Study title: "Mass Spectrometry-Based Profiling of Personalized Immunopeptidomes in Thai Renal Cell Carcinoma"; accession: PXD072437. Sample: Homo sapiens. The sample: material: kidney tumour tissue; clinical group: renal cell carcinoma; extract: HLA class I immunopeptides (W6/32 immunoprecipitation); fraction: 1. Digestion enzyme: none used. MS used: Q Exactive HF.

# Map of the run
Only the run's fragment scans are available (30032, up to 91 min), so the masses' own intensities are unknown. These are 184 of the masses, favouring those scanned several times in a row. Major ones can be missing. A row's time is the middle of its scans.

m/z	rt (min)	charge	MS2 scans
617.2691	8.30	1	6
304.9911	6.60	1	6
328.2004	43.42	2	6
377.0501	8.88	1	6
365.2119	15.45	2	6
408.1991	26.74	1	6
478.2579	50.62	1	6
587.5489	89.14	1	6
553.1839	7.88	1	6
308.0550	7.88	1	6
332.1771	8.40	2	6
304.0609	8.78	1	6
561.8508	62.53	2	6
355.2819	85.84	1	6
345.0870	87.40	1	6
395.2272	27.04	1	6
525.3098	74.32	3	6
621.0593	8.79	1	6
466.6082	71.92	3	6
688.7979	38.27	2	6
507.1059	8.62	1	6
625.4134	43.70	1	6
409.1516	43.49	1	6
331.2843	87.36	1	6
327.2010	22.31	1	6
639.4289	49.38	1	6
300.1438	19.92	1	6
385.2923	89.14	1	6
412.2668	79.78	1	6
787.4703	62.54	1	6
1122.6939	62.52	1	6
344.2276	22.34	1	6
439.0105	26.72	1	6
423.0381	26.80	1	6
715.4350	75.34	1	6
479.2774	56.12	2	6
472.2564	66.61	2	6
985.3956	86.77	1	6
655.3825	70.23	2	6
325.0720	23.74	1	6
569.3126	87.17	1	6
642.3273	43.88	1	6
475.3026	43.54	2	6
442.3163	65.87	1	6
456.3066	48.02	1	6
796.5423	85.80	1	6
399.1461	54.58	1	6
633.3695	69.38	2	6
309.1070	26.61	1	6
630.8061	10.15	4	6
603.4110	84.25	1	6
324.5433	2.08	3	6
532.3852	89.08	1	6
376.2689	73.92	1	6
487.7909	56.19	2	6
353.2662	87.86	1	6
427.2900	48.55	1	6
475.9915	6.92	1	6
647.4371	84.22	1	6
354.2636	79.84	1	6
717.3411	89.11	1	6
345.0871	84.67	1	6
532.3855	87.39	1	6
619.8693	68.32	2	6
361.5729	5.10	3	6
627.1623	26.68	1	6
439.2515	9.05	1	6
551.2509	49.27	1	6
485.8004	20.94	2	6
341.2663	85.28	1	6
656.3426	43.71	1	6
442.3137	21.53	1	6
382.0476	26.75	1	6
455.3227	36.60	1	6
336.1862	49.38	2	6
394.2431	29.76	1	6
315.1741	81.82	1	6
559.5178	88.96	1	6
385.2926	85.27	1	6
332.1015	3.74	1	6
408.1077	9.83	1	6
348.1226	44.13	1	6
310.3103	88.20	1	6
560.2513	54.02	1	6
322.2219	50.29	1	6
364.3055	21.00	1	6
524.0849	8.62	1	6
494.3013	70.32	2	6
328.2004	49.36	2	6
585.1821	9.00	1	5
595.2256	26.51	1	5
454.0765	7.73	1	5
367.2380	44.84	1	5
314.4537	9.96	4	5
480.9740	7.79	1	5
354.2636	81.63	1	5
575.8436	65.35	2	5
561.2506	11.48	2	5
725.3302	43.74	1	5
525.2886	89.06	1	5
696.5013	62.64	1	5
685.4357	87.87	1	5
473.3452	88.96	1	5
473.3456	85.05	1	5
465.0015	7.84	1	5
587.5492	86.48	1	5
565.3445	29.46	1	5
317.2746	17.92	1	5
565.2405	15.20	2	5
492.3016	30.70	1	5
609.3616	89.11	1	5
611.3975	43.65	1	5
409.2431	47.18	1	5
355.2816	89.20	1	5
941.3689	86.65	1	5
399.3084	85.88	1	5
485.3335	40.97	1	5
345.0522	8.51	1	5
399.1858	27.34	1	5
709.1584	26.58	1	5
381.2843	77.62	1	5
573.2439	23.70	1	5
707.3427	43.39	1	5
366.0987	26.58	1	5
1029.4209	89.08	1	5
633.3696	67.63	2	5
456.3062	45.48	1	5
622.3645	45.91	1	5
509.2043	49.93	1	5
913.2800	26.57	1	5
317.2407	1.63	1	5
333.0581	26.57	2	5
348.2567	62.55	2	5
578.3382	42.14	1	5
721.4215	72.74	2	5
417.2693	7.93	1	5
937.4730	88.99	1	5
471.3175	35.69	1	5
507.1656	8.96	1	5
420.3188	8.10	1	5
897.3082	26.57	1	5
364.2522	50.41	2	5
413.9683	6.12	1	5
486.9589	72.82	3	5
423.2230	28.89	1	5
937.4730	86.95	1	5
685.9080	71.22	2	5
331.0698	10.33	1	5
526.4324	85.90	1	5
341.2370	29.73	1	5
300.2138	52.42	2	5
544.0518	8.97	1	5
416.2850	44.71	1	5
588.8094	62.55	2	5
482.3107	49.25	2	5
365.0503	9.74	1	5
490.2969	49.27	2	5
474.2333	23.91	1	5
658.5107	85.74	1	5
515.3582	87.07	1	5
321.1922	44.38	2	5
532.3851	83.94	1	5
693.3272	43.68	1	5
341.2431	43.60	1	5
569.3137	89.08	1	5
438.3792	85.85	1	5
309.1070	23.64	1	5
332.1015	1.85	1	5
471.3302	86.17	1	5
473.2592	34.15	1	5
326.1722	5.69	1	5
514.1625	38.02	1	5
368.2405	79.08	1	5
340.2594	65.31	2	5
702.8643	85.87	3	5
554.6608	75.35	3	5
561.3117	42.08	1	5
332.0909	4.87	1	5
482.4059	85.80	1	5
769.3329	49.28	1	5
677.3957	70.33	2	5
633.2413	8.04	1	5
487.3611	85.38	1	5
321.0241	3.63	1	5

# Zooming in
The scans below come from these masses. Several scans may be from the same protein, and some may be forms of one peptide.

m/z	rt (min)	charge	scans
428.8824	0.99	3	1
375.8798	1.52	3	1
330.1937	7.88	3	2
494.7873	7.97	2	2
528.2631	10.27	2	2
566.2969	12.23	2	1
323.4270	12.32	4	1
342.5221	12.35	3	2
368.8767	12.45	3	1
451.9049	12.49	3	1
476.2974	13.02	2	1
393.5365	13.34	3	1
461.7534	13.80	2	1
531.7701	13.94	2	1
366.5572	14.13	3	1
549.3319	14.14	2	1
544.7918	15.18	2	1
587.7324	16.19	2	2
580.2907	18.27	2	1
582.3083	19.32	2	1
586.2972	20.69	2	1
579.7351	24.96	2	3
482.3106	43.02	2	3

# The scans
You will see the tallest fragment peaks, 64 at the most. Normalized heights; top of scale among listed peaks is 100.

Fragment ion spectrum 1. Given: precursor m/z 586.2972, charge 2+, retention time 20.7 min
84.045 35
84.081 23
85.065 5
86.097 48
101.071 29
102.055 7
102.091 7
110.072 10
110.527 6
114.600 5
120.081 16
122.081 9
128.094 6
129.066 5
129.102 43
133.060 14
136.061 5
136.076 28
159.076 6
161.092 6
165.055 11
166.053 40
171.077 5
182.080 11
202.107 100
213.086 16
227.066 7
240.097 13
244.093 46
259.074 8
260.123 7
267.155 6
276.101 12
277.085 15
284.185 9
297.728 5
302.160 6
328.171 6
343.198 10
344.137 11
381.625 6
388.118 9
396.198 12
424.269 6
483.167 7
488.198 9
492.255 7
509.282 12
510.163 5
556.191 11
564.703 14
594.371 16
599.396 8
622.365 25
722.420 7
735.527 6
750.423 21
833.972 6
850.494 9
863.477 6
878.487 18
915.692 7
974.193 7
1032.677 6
Top hit: [-17.0265]-QQRLLQQQM[+15.9949]
Estimated confidence: 0.99
Protein: Histone acetyltransferase p300 (EP300, Q09472)
What each peak is: {"84.045": "a1+", "86.097": "L/I immonium", "101.071": "Q immonium", "102.055": "y1-CH4SO+", "166.053": "y1+", "240.097": "b2+", "276.101": "y2-H2O+", "277.085": "y2-NH3+", "396.198": "b3+", "492.255": "b4-NH3+", "509.282": "b4+", "594.371": "a5+", "622.365": "b5+", "750.423": "b6+", "878.487": "b7+"}

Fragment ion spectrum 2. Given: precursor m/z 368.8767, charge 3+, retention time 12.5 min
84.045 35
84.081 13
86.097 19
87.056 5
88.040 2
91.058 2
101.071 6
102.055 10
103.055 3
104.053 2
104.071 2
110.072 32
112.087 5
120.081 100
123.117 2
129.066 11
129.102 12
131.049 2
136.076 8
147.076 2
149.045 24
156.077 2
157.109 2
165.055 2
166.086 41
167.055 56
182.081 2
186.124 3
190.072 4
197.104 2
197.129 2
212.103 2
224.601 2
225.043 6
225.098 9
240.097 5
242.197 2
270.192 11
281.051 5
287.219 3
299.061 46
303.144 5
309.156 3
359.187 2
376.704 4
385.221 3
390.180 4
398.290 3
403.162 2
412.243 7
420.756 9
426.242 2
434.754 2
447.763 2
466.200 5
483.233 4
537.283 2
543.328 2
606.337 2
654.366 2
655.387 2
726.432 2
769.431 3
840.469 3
Top hit: RLKEQNVAF
Estimated confidence: 0.99
Protein: Dihydropyrimidine dehydrogenase [NADP(+)] (DPYD, Q12882)
What each peak is: {"84.045": "E-H2O immonium", "84.081": "K-NH3 immonium", "86.097": "L/I immonium", "87.056": "N immonium", "101.071": "Q immonium", "102.055": "E immonium", "112.087": "R-NH3 immonium", "120.081": "F immonium", "166.086": "y1+", "242.197": "a2+", "270.192": "b2+", "376.704": "b6-NH3++", "385.221": "b6++", "398.290": "b3+", "426.242": "b7-NH3++", "434.754": "b7++", "655.387": "b5+", "769.431": "b6+"}

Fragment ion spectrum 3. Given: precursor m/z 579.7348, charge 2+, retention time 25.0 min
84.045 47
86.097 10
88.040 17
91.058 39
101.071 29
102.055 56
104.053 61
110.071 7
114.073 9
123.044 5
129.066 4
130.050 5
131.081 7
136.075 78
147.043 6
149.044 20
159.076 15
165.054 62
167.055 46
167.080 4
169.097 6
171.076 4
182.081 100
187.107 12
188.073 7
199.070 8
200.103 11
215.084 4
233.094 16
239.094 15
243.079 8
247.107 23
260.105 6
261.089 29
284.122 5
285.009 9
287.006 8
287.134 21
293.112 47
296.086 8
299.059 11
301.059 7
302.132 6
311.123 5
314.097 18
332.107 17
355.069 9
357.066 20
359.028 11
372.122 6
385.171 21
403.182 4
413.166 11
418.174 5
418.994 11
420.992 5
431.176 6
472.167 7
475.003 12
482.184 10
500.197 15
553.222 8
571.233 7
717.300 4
Top hit: ESDVSAQMEY
Estimated confidence: 0.99
Protein: Fibrinogen beta chain (FGB, P02675)
What each peak is: {"84.045": "E-H2O immonium", "88.040": "D immonium", "101.071": "Q immonium", "102.055": "a1+", "104.053": "M immonium", "136.075": "Y immonium", "182.081": "y1+", "199.070": "b2-H2O+", "284.122": "SDV-H2O internal", "287.134": "SAQ internal", "293.112": "y2-H2O+", "302.132": "SDV internal", "311.123": "y2+", "314.097": "b3-H2O+", "332.107": "b3+", "403.182": "a4+", "413.166": "b4-H2O+", "418.174": "SAQM internal", "431.176": "b4+", "500.197": "b5-H2O+", "571.233": "b6-H2O+", "717.300": "b7+"}

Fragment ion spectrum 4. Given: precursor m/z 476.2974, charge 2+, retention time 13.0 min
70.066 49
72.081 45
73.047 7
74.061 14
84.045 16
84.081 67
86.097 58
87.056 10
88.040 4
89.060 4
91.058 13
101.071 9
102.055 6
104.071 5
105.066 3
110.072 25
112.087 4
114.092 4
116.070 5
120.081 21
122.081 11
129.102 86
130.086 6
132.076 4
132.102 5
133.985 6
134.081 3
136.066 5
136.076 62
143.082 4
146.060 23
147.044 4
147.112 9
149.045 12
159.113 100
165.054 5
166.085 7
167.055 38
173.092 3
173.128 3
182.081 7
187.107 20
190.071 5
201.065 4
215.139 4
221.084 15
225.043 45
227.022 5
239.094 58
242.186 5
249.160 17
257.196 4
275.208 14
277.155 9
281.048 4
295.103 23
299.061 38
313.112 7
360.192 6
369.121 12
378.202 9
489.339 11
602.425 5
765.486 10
Top hit: SVYITLKK
Estimated confidence: 0.98
Protein: Signal recognition particle 14 kDa protein (SRP14, P37108)
What each peak is: {"72.081": "V immonium", "74.061": "T immonium", "84.081": "K-NH3 immonium", "86.097": "L/I immonium", "129.102": "y1-H2O+", "130.086": "y1-NH3+", "136.076": "Y immonium", "147.112": "y1+", "159.113": "a2+", "187.107": "b2+", "257.196": "y2-H2O+", "275.208": "y2+", "360.192": "YIT-H2O internal", "378.202": "YIT internal", "489.339": "y4+", "602.425": "y5+", "765.486": "y6+"}

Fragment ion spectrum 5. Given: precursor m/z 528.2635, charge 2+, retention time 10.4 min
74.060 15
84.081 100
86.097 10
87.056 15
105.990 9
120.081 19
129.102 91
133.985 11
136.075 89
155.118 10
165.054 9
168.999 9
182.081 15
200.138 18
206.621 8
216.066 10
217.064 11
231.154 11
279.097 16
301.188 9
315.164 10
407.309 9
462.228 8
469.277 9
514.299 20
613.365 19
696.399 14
Top hit: KATNVVM[+15.9949]NY
Estimated confidence: 0.95
Protein: Clathrin interactor 1 (CLINT1, Q14677)
What each peak is: {"74.060": "T immonium", "84.081": "K-NH3 immonium", "87.056": "N immonium", "136.075": "Y immonium", "182.081": "y1+", "200.138": "b2+", "279.097": "y2-NH3+", "301.188": "b3+", "315.164": "TNV internal", "514.299": "b5+", "613.365": "b6+", "696.399": "b7-CH4SO+"}

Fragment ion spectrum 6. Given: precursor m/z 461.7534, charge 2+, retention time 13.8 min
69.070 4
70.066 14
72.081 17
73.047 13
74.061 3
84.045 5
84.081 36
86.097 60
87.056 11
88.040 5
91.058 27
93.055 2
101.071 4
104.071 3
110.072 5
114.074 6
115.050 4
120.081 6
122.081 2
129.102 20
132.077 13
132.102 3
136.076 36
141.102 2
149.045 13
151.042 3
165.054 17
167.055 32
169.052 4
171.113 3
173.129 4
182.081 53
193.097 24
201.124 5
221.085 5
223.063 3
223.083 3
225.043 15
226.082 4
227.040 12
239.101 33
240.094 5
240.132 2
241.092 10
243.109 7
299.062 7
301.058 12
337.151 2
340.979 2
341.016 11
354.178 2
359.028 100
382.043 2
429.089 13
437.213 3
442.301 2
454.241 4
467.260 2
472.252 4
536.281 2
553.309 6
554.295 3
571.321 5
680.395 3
Top hit: NQKTVIGY
Estimated confidence: 0.90
Protein: Calcium homeostasis modulator protein 5 (CALHM5, Q8N5C1)
What each peak is: {"72.081": "V immonium", "74.061": "T immonium", "84.045": "Q-NH3 immonium", "84.081": "K-NH3 immonium", "86.097": "L/I immonium", "87.056": "a1+", "101.071": "Q immonium", "136.076": "Y immonium", "182.081": "y1+", "226.082": "b2-NH3+", "239.101": "y2+", "243.109": "b2+", "354.178": "b3-NH3+", "442.301": "KTVI internal", "454.241": "b4-H2O+", "472.252": "b4+", "553.309": "b5-H2O+", "554.295": "b5-NH3+", "571.321": "b5+", "680.395": "y6+"}

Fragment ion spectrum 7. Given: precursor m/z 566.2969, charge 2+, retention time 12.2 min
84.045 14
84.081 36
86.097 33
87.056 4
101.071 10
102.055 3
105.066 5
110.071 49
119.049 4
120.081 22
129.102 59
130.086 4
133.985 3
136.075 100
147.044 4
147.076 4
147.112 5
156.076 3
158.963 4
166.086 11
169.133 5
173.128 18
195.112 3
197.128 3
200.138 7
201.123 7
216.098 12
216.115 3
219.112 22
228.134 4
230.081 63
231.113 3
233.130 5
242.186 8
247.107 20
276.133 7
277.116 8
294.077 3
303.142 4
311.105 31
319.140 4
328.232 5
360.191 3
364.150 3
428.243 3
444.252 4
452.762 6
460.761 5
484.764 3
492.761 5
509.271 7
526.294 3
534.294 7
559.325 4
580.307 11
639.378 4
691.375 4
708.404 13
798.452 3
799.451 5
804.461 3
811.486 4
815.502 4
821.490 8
Top hit: YM[+15.9949]IKAKSQF
Estimated confidence: 0.99
Protein: AP-1 complex subunit mu-1 (AP1M1, Q9BXS5)
What each peak is: {"84.045": "Q-NH3 immonium", "84.081": "K-NH3 immonium", "86.097": "L/I immonium", "101.071": "Q immonium", "120.081": "F immonium", "136.075": "Y immonium", "166.086": "y1+", "247.107": "b2-CH4SO+", "276.133": "y2-H2O+", "277.116": "y2-NH3+", "311.105": "b2+", "328.232": "KAK internal", "360.191": "b3-CH4SO+", "364.150": "y3-NH3+", "452.762": "y8-CH4SO++", "484.764": "y8++", "509.271": "y4+", "534.294": "prec-CH4SO++", "559.325": "b5-CH4SO+", "580.307": "y5+", "691.375": "y6-NH3+", "708.404": "y6+", "804.461": "y7-NH3+", "821.490": "y7+"}

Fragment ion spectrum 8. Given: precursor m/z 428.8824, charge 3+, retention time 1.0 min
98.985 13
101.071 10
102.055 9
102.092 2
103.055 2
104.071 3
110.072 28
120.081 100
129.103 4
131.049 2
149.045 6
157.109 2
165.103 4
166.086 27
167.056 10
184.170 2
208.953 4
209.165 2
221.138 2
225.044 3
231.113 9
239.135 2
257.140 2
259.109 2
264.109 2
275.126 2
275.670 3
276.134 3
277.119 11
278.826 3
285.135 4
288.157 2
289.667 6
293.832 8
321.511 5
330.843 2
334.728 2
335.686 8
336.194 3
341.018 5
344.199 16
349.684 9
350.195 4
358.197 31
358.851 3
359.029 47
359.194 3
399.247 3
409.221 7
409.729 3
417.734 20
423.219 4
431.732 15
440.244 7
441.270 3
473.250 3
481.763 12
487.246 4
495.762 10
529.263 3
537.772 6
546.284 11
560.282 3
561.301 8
Top hit: RQRHHFQEF
Estimated confidence: 0.99
Protein: DnaJ homolog subfamily B member 9 (DNAJB9, Q9UBS3)
What each peak is: {"101.071": "Q immonium", "102.055": "E immonium", "110.072": "H immonium", "120.081": "F immonium", "166.086": "y1+", "221.138": "b3++", "257.140": "HF-CO internal", "275.126": "HH internal", "276.134": "FQ internal", "277.119": "y2-H2O+", "285.135": "HF internal", "289.667": "b4++", "349.684": "b5-NH3++", "358.197": "b5++", "423.219": "b6-NH3++", "431.732": "b6++", "441.270": "b3+", "487.246": "b7-NH3++", "495.762": "b7++", "560.282": "b8++", "561.301": "b4-NH3+"}

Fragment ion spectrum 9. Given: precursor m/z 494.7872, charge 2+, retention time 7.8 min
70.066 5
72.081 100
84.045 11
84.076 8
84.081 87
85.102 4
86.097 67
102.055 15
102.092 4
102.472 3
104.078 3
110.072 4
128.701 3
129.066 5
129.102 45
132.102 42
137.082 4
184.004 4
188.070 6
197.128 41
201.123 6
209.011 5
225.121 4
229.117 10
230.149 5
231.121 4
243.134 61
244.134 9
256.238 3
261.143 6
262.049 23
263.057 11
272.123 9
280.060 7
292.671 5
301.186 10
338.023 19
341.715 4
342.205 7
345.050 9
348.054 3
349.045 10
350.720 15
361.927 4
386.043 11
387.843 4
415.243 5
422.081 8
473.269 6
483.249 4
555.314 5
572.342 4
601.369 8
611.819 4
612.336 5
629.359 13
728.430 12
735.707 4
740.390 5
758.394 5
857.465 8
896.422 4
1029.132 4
Top hit: KTKDGVVEI
Estimated confidence: 0.98
Protein: Heat shock protein beta-1 (HSPB1, P04792)
What each peak is: {"72.081": "V immonium", "84.045": "E-H2O immonium", "84.081": "K-NH3 immonium", "86.097": "L/I immonium", "102.055": "E immonium", "132.102": "y1+", "201.123": "VE-CO internal", "229.117": "VE internal", "230.149": "b2+", "243.134": "y2-H2O+", "261.143": "y2+", "272.123": "DGV internal", "342.205": "y3-H2O+", "473.269": "b4+", "612.336": "b6-NH3+", "629.359": "b6+", "728.430": "b7+", "857.465": "b8+"}

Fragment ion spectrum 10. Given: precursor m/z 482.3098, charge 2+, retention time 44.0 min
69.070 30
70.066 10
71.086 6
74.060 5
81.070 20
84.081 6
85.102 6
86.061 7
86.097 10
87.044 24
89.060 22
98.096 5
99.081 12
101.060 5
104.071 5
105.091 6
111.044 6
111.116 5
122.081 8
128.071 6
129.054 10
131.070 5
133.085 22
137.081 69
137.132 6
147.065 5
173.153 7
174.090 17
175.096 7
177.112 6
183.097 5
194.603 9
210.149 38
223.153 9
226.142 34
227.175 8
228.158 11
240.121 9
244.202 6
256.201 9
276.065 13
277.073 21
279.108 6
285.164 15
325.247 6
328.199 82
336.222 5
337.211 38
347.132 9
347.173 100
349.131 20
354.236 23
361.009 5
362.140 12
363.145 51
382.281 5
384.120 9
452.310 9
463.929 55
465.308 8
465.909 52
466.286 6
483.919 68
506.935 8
Top hit: no reliable match

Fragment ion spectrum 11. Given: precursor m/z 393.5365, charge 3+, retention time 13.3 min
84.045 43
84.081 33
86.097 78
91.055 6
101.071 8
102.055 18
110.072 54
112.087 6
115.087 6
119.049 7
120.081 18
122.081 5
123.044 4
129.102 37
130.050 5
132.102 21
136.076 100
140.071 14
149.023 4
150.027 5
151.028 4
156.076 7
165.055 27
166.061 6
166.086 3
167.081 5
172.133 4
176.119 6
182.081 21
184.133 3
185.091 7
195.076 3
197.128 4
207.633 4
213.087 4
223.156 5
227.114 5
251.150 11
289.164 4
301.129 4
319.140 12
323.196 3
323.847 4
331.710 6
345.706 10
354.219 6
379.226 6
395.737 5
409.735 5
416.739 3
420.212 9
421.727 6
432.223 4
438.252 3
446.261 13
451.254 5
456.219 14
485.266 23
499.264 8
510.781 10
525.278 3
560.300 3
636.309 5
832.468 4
Top hit: [-17.0265]-QTSRYKLHY
Estimated confidence: 0.99
Protein: Trafficking protein particle complex subunit 1 (TRAPPC1, Q9Y5R8)
What each peak is: {"84.045": "a1+", "84.081": "K-NH3 immonium", "86.097": "L/I immonium", "101.071": "Q immonium", "110.072": "H immonium", "112.087": "R-NH3 immonium", "136.076": "Y immonium", "182.081": "y1+", "185.091": "a2+", "195.076": "b2-H2O+", "213.087": "b2+", "223.156": "LH-CO internal", "251.150": "LH internal", "301.129": "y2-H2O+", "319.140": "y2+", "421.727": "b7-H2O++", "432.223": "y3+", "456.219": "b4+", "499.264": "b8++", "525.278": "y8-H2O++"}

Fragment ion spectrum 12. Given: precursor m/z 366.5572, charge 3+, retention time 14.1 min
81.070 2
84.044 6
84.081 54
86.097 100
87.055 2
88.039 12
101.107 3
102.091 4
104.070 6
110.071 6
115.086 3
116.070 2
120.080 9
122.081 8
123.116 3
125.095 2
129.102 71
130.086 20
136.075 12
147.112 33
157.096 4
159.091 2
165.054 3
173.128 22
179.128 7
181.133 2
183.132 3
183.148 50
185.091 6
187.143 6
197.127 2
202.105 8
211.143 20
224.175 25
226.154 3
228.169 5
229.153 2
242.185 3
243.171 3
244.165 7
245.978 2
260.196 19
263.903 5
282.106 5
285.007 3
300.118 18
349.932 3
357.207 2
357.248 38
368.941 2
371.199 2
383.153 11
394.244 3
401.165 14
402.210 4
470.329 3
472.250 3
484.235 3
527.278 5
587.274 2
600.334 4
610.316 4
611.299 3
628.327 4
Top hit: KVPSDTLPLK
Estimated confidence: 0.99
Protein: Forkhead box protein N3 (FOXN3, O00409)
What each peak is: {"84.081": "K-NH3 immonium", "86.097": "L/I immonium", "88.039": "D immonium", "101.107": "a1+", "129.102": "y1-H2O+", "130.086": "y1-NH3+", "147.112": "y1+", "179.128": "y3++", "211.143": "b2-NH3+", "228.169": "b2+", "242.185": "y2-H2O+", "243.171": "y2-NH3+", "260.196": "y2+", "282.106": "PSD-H2O internal", "300.118": "PSD internal", "357.248": "y3+", "394.244": "b4-H2O+", "401.165": "PSDT internal", "470.329": "y4+", "527.278": "b5+", "600.334": "a6+", "610.316": "b6-H2O+", "611.299": "b6-NH3+", "628.327": "b6+"}

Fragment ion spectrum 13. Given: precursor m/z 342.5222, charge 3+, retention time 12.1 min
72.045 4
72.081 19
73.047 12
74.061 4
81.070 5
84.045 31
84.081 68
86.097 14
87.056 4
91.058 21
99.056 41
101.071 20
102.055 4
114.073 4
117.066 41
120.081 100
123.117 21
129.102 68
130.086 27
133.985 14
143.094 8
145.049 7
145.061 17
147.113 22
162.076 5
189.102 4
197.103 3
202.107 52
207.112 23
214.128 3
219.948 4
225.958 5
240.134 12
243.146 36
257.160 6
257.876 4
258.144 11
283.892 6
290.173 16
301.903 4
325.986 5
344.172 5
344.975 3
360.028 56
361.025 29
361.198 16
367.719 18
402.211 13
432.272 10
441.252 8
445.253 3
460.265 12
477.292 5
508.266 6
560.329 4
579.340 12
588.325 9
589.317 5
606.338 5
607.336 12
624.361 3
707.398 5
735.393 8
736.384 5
Top hit: GSFGRFVQK
Estimated confidence: 0.90
Protein: Cytoplasmic dynein 2 heavy chain 1 (DYNC2H1, Q8NCM8)
What each peak is: {"72.081": "V immonium", "74.061": "y1++", "84.045": "Q-NH3 immonium", "84.081": "K-NH3 immonium", "101.071": "Q immonium", "117.066": "a2+", "120.081": "F immonium", "129.102": "y1-H2O+", "130.086": "y1-NH3+", "145.061": "b2+", "147.113": "y1+", "257.160": "y2-H2O+", "258.144": "y2-NH3+", "361.198": "FGR internal", "367.719": "y6++", "441.252": "y7++", "460.265": "GRFV internal", "508.266": "FGRF internal"}

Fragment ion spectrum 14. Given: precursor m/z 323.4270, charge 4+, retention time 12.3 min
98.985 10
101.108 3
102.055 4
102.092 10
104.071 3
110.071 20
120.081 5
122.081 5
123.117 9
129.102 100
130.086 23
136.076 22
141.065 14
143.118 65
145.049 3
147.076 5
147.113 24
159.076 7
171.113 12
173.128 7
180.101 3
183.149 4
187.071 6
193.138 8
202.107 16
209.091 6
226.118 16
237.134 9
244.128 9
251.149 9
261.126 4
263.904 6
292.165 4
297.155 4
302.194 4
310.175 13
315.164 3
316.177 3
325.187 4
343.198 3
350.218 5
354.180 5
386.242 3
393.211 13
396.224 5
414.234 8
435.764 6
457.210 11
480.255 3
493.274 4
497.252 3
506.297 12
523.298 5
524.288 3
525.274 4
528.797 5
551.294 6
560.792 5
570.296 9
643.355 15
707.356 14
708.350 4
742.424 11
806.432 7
Top hit: AVADKVHLM[+15.9949]YK
Estimated confidence: 0.99
Protein: E3 ubiquitin/ISG15 ligase TRIM25 (TRIM25, Q14258)
What each peak is: {"101.108": "K immonium", "110.071": "H immonium", "129.102": "y1-H2O+", "130.086": "y1-NH3+", "136.076": "Y immonium", "143.118": "a2+", "147.076": "y2-NH3++", "147.113": "y1+", "171.113": "b2+", "292.165": "y2-H2O+", "310.175": "y2+", "315.164": "ADK internal", "343.198": "DKV internal", "350.218": "VHL internal", "354.180": "y5++", "393.211": "y3-CH4SO+", "414.234": "VADK internal", "457.210": "y3+", "480.255": "DKVH internal", "493.274": "y8-CH4SO++", "497.252": "VHLM[+15.9949] internal", "506.297": "y4-CH4SO+", "525.274": "y8++", "528.797": "y9-CH4SO++", "560.792": "y9++", "570.296": "y4+", "643.355": "y5-CH4SO+", "707.356": "y5+", "742.424": "y6-CH4SO+"}

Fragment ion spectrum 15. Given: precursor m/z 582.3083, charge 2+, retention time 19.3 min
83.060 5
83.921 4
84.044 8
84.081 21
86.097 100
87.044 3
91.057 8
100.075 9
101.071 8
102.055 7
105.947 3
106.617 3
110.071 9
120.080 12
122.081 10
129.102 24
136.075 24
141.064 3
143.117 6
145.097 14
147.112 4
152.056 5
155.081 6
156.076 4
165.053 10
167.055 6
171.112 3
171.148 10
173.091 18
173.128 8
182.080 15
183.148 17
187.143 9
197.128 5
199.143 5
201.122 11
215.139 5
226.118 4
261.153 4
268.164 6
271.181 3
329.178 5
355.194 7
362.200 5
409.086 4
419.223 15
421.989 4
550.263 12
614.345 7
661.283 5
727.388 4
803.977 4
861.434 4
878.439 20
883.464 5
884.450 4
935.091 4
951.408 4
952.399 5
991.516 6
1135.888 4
Top hit: ATISLQMGTNK
Estimated confidence: 0.99
Protein: Calponin-1 (CNN1, P51911)
What each peak is: {"84.044": "Q-NH3 immonium", "84.081": "K-NH3 immonium", "86.097": "L/I immonium", "101.071": "Q immonium", "129.102": "y1-H2O+", "145.097": "a2+", "147.112": "y1+", "155.081": "b2-H2O+", "173.091": "b2+", "173.128": "IS-CO internal", "187.143": "TI-CO internal", "197.128": "TI-H2O internal", "201.122": "IS internal", "215.139": "TI internal", "261.153": "y2+", "268.164": "b3-H2O+", "329.178": "SLQ internal", "355.194": "b4-H2O+", "362.200": "y3+", "419.223": "y4+", "550.263": "y5+", "614.345": "b6+", "661.283": "y6-NH3+", "727.388": "b7-H2O+", "878.439": "y8+", "991.516": "y9+"}

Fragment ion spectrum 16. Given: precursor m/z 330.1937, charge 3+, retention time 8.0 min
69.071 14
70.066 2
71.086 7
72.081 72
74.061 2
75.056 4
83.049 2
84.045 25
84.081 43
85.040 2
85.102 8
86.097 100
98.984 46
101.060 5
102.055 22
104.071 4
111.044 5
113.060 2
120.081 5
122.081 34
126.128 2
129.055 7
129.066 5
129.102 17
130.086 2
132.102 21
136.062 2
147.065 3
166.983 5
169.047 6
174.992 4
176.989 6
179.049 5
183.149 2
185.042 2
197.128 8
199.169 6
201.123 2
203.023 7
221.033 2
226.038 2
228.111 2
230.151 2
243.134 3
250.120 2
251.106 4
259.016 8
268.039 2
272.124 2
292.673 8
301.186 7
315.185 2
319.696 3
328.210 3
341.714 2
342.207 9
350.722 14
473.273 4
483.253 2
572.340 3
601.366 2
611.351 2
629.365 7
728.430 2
The same neutral mass as scan 9, in a different charge state and at about the same time. The peaks in common include that scan's b2+, b4+, b6+, b7+ and y1+.
Top hit: KTKDGVVEI
Estimated confidence: 0.98
Protein: Heat shock protein beta-1 (HSPB1, P04792)
What each peak is: {"72.081": "V immonium", "74.061": "T immonium", "84.045": "E-H2O immonium", "84.081": "K-NH3 immonium", "86.097": "L/I immonium", "102.055": "E immonium", "132.102": "y1+", "230.151": "b2+", "243.134": "y2-H2O+", "272.124": "DGV internal", "315.185": "b6++", "473.273": "b4+", "601.366": "a6+", "611.351": "b6-H2O+", "629.365": "b6+", "728.430": "b7+"}

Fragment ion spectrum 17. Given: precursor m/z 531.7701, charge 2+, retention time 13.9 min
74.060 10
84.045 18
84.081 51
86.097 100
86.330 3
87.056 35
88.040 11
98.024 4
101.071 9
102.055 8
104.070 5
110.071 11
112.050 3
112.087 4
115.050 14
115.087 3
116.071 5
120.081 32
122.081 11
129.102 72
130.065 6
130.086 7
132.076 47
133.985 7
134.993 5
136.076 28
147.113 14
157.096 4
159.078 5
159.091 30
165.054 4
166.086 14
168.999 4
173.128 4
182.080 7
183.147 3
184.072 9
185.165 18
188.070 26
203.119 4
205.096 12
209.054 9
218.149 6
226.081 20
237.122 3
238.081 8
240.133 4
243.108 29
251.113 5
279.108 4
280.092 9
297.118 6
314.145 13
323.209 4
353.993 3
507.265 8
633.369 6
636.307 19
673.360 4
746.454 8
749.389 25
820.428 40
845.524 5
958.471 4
Top hit: NQAIERNAF
Estimated confidence: 0.99
Protein: Nuclear distribution protein nudE-like 1 (NDEL1, Q9GZM8) (or a close relative)
What each peak is: {"84.045": "E-H2O immonium", "86.097": "L/I immonium", "87.056": "a1+", "101.071": "Q immonium", "102.055": "E immonium", "112.087": "R-NH3 immonium", "120.081": "F immonium", "166.086": "y1+", "226.081": "b2-NH3+", "237.122": "y2+", "243.108": "b2+", "297.118": "b3-NH3+", "314.145": "b3+", "507.265": "y4+", "636.307": "y5+", "749.389": "y6+", "820.428": "y7+"}

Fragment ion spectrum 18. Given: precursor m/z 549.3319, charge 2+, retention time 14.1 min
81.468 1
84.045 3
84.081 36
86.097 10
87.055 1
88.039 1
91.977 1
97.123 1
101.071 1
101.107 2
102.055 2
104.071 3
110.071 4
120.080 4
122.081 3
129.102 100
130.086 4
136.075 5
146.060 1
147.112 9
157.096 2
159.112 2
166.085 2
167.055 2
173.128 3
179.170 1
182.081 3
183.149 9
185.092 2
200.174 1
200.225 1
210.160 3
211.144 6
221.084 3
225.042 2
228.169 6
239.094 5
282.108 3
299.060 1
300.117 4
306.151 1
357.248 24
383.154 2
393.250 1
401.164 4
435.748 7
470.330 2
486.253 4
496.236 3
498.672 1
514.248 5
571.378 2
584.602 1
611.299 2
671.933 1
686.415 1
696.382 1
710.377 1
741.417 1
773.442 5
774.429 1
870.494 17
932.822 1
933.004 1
The same neutral mass as scan 12, at another charge and at about the same time. Recurring here: that scan's b2+, y1+, y3+ and y4+.
Top hit: KVPSDTLPLK
Estimated confidence: 0.99
Protein: Forkhead box protein N3 (FOXN3, O00409)
What each peak is: {"84.081": "K-NH3 immonium", "86.097": "L/I immonium", "88.039": "D immonium", "101.107": "a1+", "129.102": "y1-H2O+", "130.086": "y1-NH3+", "147.112": "y1+", "200.174": "a2+", "210.160": "b2-H2O+", "211.144": "b2-NH3+", "228.169": "b2+", "282.108": "PSD-H2O internal", "300.117": "PSD internal", "306.151": "b6-NH3++", "357.248": "y3+", "401.164": "PSDT internal", "435.748": "y8++", "470.330": "y4+", "514.248": "PSDTL internal", "571.378": "y5+", "611.299": "b6-NH3+", "686.415": "y6+", "741.417": "b7+", "773.442": "y7+", "870.494": "y8+"}

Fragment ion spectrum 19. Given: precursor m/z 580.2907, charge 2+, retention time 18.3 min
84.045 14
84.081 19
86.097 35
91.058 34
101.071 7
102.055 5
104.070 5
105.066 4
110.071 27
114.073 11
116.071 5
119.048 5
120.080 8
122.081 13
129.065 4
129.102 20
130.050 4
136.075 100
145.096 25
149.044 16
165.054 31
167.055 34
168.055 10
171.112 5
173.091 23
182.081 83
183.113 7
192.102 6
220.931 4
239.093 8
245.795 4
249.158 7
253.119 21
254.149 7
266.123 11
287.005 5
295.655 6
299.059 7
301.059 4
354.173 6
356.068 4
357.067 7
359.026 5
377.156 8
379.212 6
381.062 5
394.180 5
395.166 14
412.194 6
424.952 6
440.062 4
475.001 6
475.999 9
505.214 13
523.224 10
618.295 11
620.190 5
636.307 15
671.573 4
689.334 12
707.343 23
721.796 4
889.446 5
Top hit: EQHQLAVTAY
Estimated confidence: 0.99
Protein: Eukaryotic translation initiation factor 3 subunit A (EIF3A, Q14152)
What each peak is: {"84.045": "E-H2O immonium", "86.097": "L/I immonium", "101.071": "Q immonium", "102.055": "a1+", "110.071": "H immonium", "136.075": "Y immonium", "145.096": "TA-CO internal", "171.112": "AV internal", "173.091": "TA internal", "182.081": "y1+", "253.119": "y2+", "266.123": "QH internal", "354.173": "b6++", "377.156": "b3-H2O+", "394.180": "QHQ internal", "395.166": "b3+", "505.214": "b4-H2O+", "523.224": "b4+", "618.295": "b5-H2O+", "636.307": "b5+", "689.334": "b6-H2O+", "707.343": "b6+", "889.446": "b8-H2O+"}

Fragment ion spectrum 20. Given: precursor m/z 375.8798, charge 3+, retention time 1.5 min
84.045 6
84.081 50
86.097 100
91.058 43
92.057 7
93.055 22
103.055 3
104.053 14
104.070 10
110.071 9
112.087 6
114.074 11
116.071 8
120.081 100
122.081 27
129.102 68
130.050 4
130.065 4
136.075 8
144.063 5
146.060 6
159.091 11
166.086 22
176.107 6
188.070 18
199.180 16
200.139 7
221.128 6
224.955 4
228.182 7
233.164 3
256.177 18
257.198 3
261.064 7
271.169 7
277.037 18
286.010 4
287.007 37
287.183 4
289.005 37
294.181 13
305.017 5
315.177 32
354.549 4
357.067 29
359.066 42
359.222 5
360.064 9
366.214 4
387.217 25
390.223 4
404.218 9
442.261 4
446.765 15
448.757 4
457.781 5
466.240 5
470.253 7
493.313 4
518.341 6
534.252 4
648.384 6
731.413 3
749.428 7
Top hit: RVMM[+15.9949]VAKKF
Estimated confidence: 0.98
Protein: Protein disulfide-isomerase A3 (PDIA3, P30101)
What each peak is: {"84.081": "K-NH3 immonium", "104.053": "M immonium", "112.087": "R-NH3 immonium", "120.081": "b2-NH3++", "166.086": "y1+", "228.182": "a2+", "256.177": "b2+", "294.181": "y2+", "354.549": "prec-CH4SO+++", "359.222": "a3+", "387.217": "b3+", "470.253": "b4-CH4SO+", "493.313": "y4+", "534.252": "b4+"}

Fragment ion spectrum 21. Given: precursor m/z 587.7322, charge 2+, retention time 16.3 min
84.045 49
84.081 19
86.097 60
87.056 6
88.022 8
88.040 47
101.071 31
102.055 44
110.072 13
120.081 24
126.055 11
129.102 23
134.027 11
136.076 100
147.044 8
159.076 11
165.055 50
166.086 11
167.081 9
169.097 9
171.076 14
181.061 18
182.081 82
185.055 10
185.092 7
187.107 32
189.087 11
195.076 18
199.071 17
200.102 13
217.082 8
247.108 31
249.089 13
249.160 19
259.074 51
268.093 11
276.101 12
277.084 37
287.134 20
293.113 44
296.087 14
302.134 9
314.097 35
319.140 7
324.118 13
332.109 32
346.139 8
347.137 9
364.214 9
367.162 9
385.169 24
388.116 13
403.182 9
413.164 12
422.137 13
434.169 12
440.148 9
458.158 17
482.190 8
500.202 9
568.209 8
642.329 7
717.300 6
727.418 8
Compared with scan 3, this peptide measures about 15.99 Da heavier. Recurring here: that scan's b3+, b7+ and y1+.
Top hit: ESDVSAQM[+15.9949]EY
Estimated confidence: 0.90
Protein: Fibrinogen beta chain (FGB, P02675)
What each peak is: {"84.045": "E-H2O immonium", "88.040": "D immonium", "101.071": "Q immonium", "102.055": "a1+", "136.076": "Y immonium", "182.081": "y1+", "189.087": "a2+", "199.071": "b2-H2O+", "217.082": "b2+", "287.134": "SAQ internal", "293.113": "y2-H2O+", "302.134": "SDV internal", "314.097": "b3-H2O+", "332.109": "b3+", "347.137": "AQM[+15.9949] internal", "413.164": "b4-H2O+", "434.169": "SAQM[+15.9949] internal", "440.148": "y3-H2O+", "458.158": "y3+", "500.202": "b5-H2O+", "568.209": "y4-H2O+", "717.300": "b7+"}

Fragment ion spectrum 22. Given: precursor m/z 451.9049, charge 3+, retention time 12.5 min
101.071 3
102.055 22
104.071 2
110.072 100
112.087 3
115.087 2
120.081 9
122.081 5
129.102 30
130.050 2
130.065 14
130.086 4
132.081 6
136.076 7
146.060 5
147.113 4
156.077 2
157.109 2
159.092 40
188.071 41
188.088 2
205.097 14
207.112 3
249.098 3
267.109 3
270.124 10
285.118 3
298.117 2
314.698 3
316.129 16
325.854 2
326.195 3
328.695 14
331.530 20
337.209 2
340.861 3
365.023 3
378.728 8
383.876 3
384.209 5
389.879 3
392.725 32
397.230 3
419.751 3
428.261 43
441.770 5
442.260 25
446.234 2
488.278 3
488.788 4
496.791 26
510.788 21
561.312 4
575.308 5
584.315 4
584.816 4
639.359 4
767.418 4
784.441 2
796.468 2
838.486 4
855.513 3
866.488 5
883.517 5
Top hit: RTRLEQVHEW
Estimated confidence: 0.99
Protein: NFX1-type zinc finger-containing protein 1 (ZNFX1, Q9P2E3)
What each peak is: {"101.071": "Q immonium", "102.055": "E immonium", "110.072": "H immonium", "112.087": "R-NH3 immonium", "159.092": "W immonium", "205.097": "y1+", "249.098": "HE-H2O internal", "267.109": "HE internal", "316.129": "y2-H2O+", "328.695": "b5++", "384.209": "b6-NH3++", "392.725": "b6++", "397.230": "b3-NH3+", "442.260": "b7++", "446.234": "prec-NH3+++", "510.788": "b8++", "575.308": "b9++", "639.359": "b5-NH3+", "767.418": "b6-NH3+", "784.441": "b6+", "855.513": "a7+", "866.488": "b7-NH3+", "883.517": "b7+"}

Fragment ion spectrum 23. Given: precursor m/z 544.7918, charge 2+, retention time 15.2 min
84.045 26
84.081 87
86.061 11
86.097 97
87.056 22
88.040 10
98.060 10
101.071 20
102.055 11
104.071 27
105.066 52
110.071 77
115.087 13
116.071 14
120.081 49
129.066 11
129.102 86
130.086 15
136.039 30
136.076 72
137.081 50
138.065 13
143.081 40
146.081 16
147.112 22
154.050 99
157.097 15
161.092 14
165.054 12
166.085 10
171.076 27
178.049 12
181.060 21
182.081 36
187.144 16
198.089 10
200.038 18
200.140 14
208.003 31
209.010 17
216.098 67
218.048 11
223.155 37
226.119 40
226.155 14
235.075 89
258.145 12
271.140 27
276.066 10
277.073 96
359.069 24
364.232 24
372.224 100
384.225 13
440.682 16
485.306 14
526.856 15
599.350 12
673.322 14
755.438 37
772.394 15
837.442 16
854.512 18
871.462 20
Top hit: SM[+15.9949]VGVNLPQK
Estimated confidence: 0.99
Protein: Phosphoglycerate kinase 1 (PGK1, P00558)
What each peak is: {"84.045": "Q-NH3 immonium", "84.081": "K-NH3 immonium", "86.097": "L/I immonium", "87.056": "N immonium", "101.071": "Q immonium", "129.102": "y1-H2O+", "130.086": "y1-NH3+", "147.112": "y1+", "171.076": "b2-CH4SO+", "235.075": "b2+", "258.145": "y2-NH3+", "271.140": "GVN internal", "372.224": "y3+", "384.225": "GVNL internal", "485.306": "y4+", "599.350": "y5+", "755.438": "y7+", "854.512": "y8+"}

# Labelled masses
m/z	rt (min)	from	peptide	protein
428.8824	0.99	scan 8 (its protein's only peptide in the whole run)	RQRHHFQEF	DNAJB9 (rests on one peptide)
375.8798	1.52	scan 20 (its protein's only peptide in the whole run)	RVMM[+15.9949]VAKKF	PDIA3 (rests on one peptide)
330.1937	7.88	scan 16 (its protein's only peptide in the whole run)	KTKDGVVEI	HSPB1 (rests on one peptide)
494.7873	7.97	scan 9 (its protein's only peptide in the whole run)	KTKDGVVEI	HSPB1 (rests on one peptide)
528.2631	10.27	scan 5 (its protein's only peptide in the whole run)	KATNVVM[+15.9949]NY	CLINT1 (rests on one peptide)
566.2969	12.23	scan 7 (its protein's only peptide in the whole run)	YM[+15.9949]IKAKSQF	AP1M1 (rests on one peptide)
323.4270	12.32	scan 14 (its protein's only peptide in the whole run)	AVADKVHLM[+15.9949]YK	TRIM25 (rests on one peptide)
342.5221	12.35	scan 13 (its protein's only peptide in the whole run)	GSFGRFVQK	DYNC2H1 (rests on one peptide)
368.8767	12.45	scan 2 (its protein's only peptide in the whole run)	RLKEQNVAF	DPYD (rests on one peptide)
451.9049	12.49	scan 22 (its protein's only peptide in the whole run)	RTRLEQVHEW	ZNFX1 (rests on one peptide)
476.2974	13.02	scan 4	SVYITLKK	SRP14
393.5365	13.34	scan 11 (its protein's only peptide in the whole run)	[-17.0265]-QTSRYKLHY	TRAPPC1 (rests on one peptide)
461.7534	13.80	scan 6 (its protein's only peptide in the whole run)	NQKTVIGY	CALHM5 (rests on one peptide)
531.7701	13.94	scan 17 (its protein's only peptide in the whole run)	NQAIERNAF	NDEL1 (or a close relative) (rests on one peptide)
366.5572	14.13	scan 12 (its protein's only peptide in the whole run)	KVPSDTLPLK	FOXN3 (rests on one peptide)
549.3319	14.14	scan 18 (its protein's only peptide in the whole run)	KVPSDTLPLK	FOXN3 (rests on one peptide)
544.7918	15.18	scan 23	SM[+15.9949]VGVNLPQK	PGK1
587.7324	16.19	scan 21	ESDVSAQM[+15.9949]EY	FGB
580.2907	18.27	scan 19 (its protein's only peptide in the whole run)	EQHQLAVTAY	EIF3A (rests on one peptide)
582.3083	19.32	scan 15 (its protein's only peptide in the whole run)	ATISLQMGTNK	CNN1 (rests on one peptide)
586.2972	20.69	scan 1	[-17.0265]-QQRLLQQQM[+15.9949]	EP300
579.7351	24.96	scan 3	ESDVSAQMEY	FGB
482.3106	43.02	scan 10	unassigned	-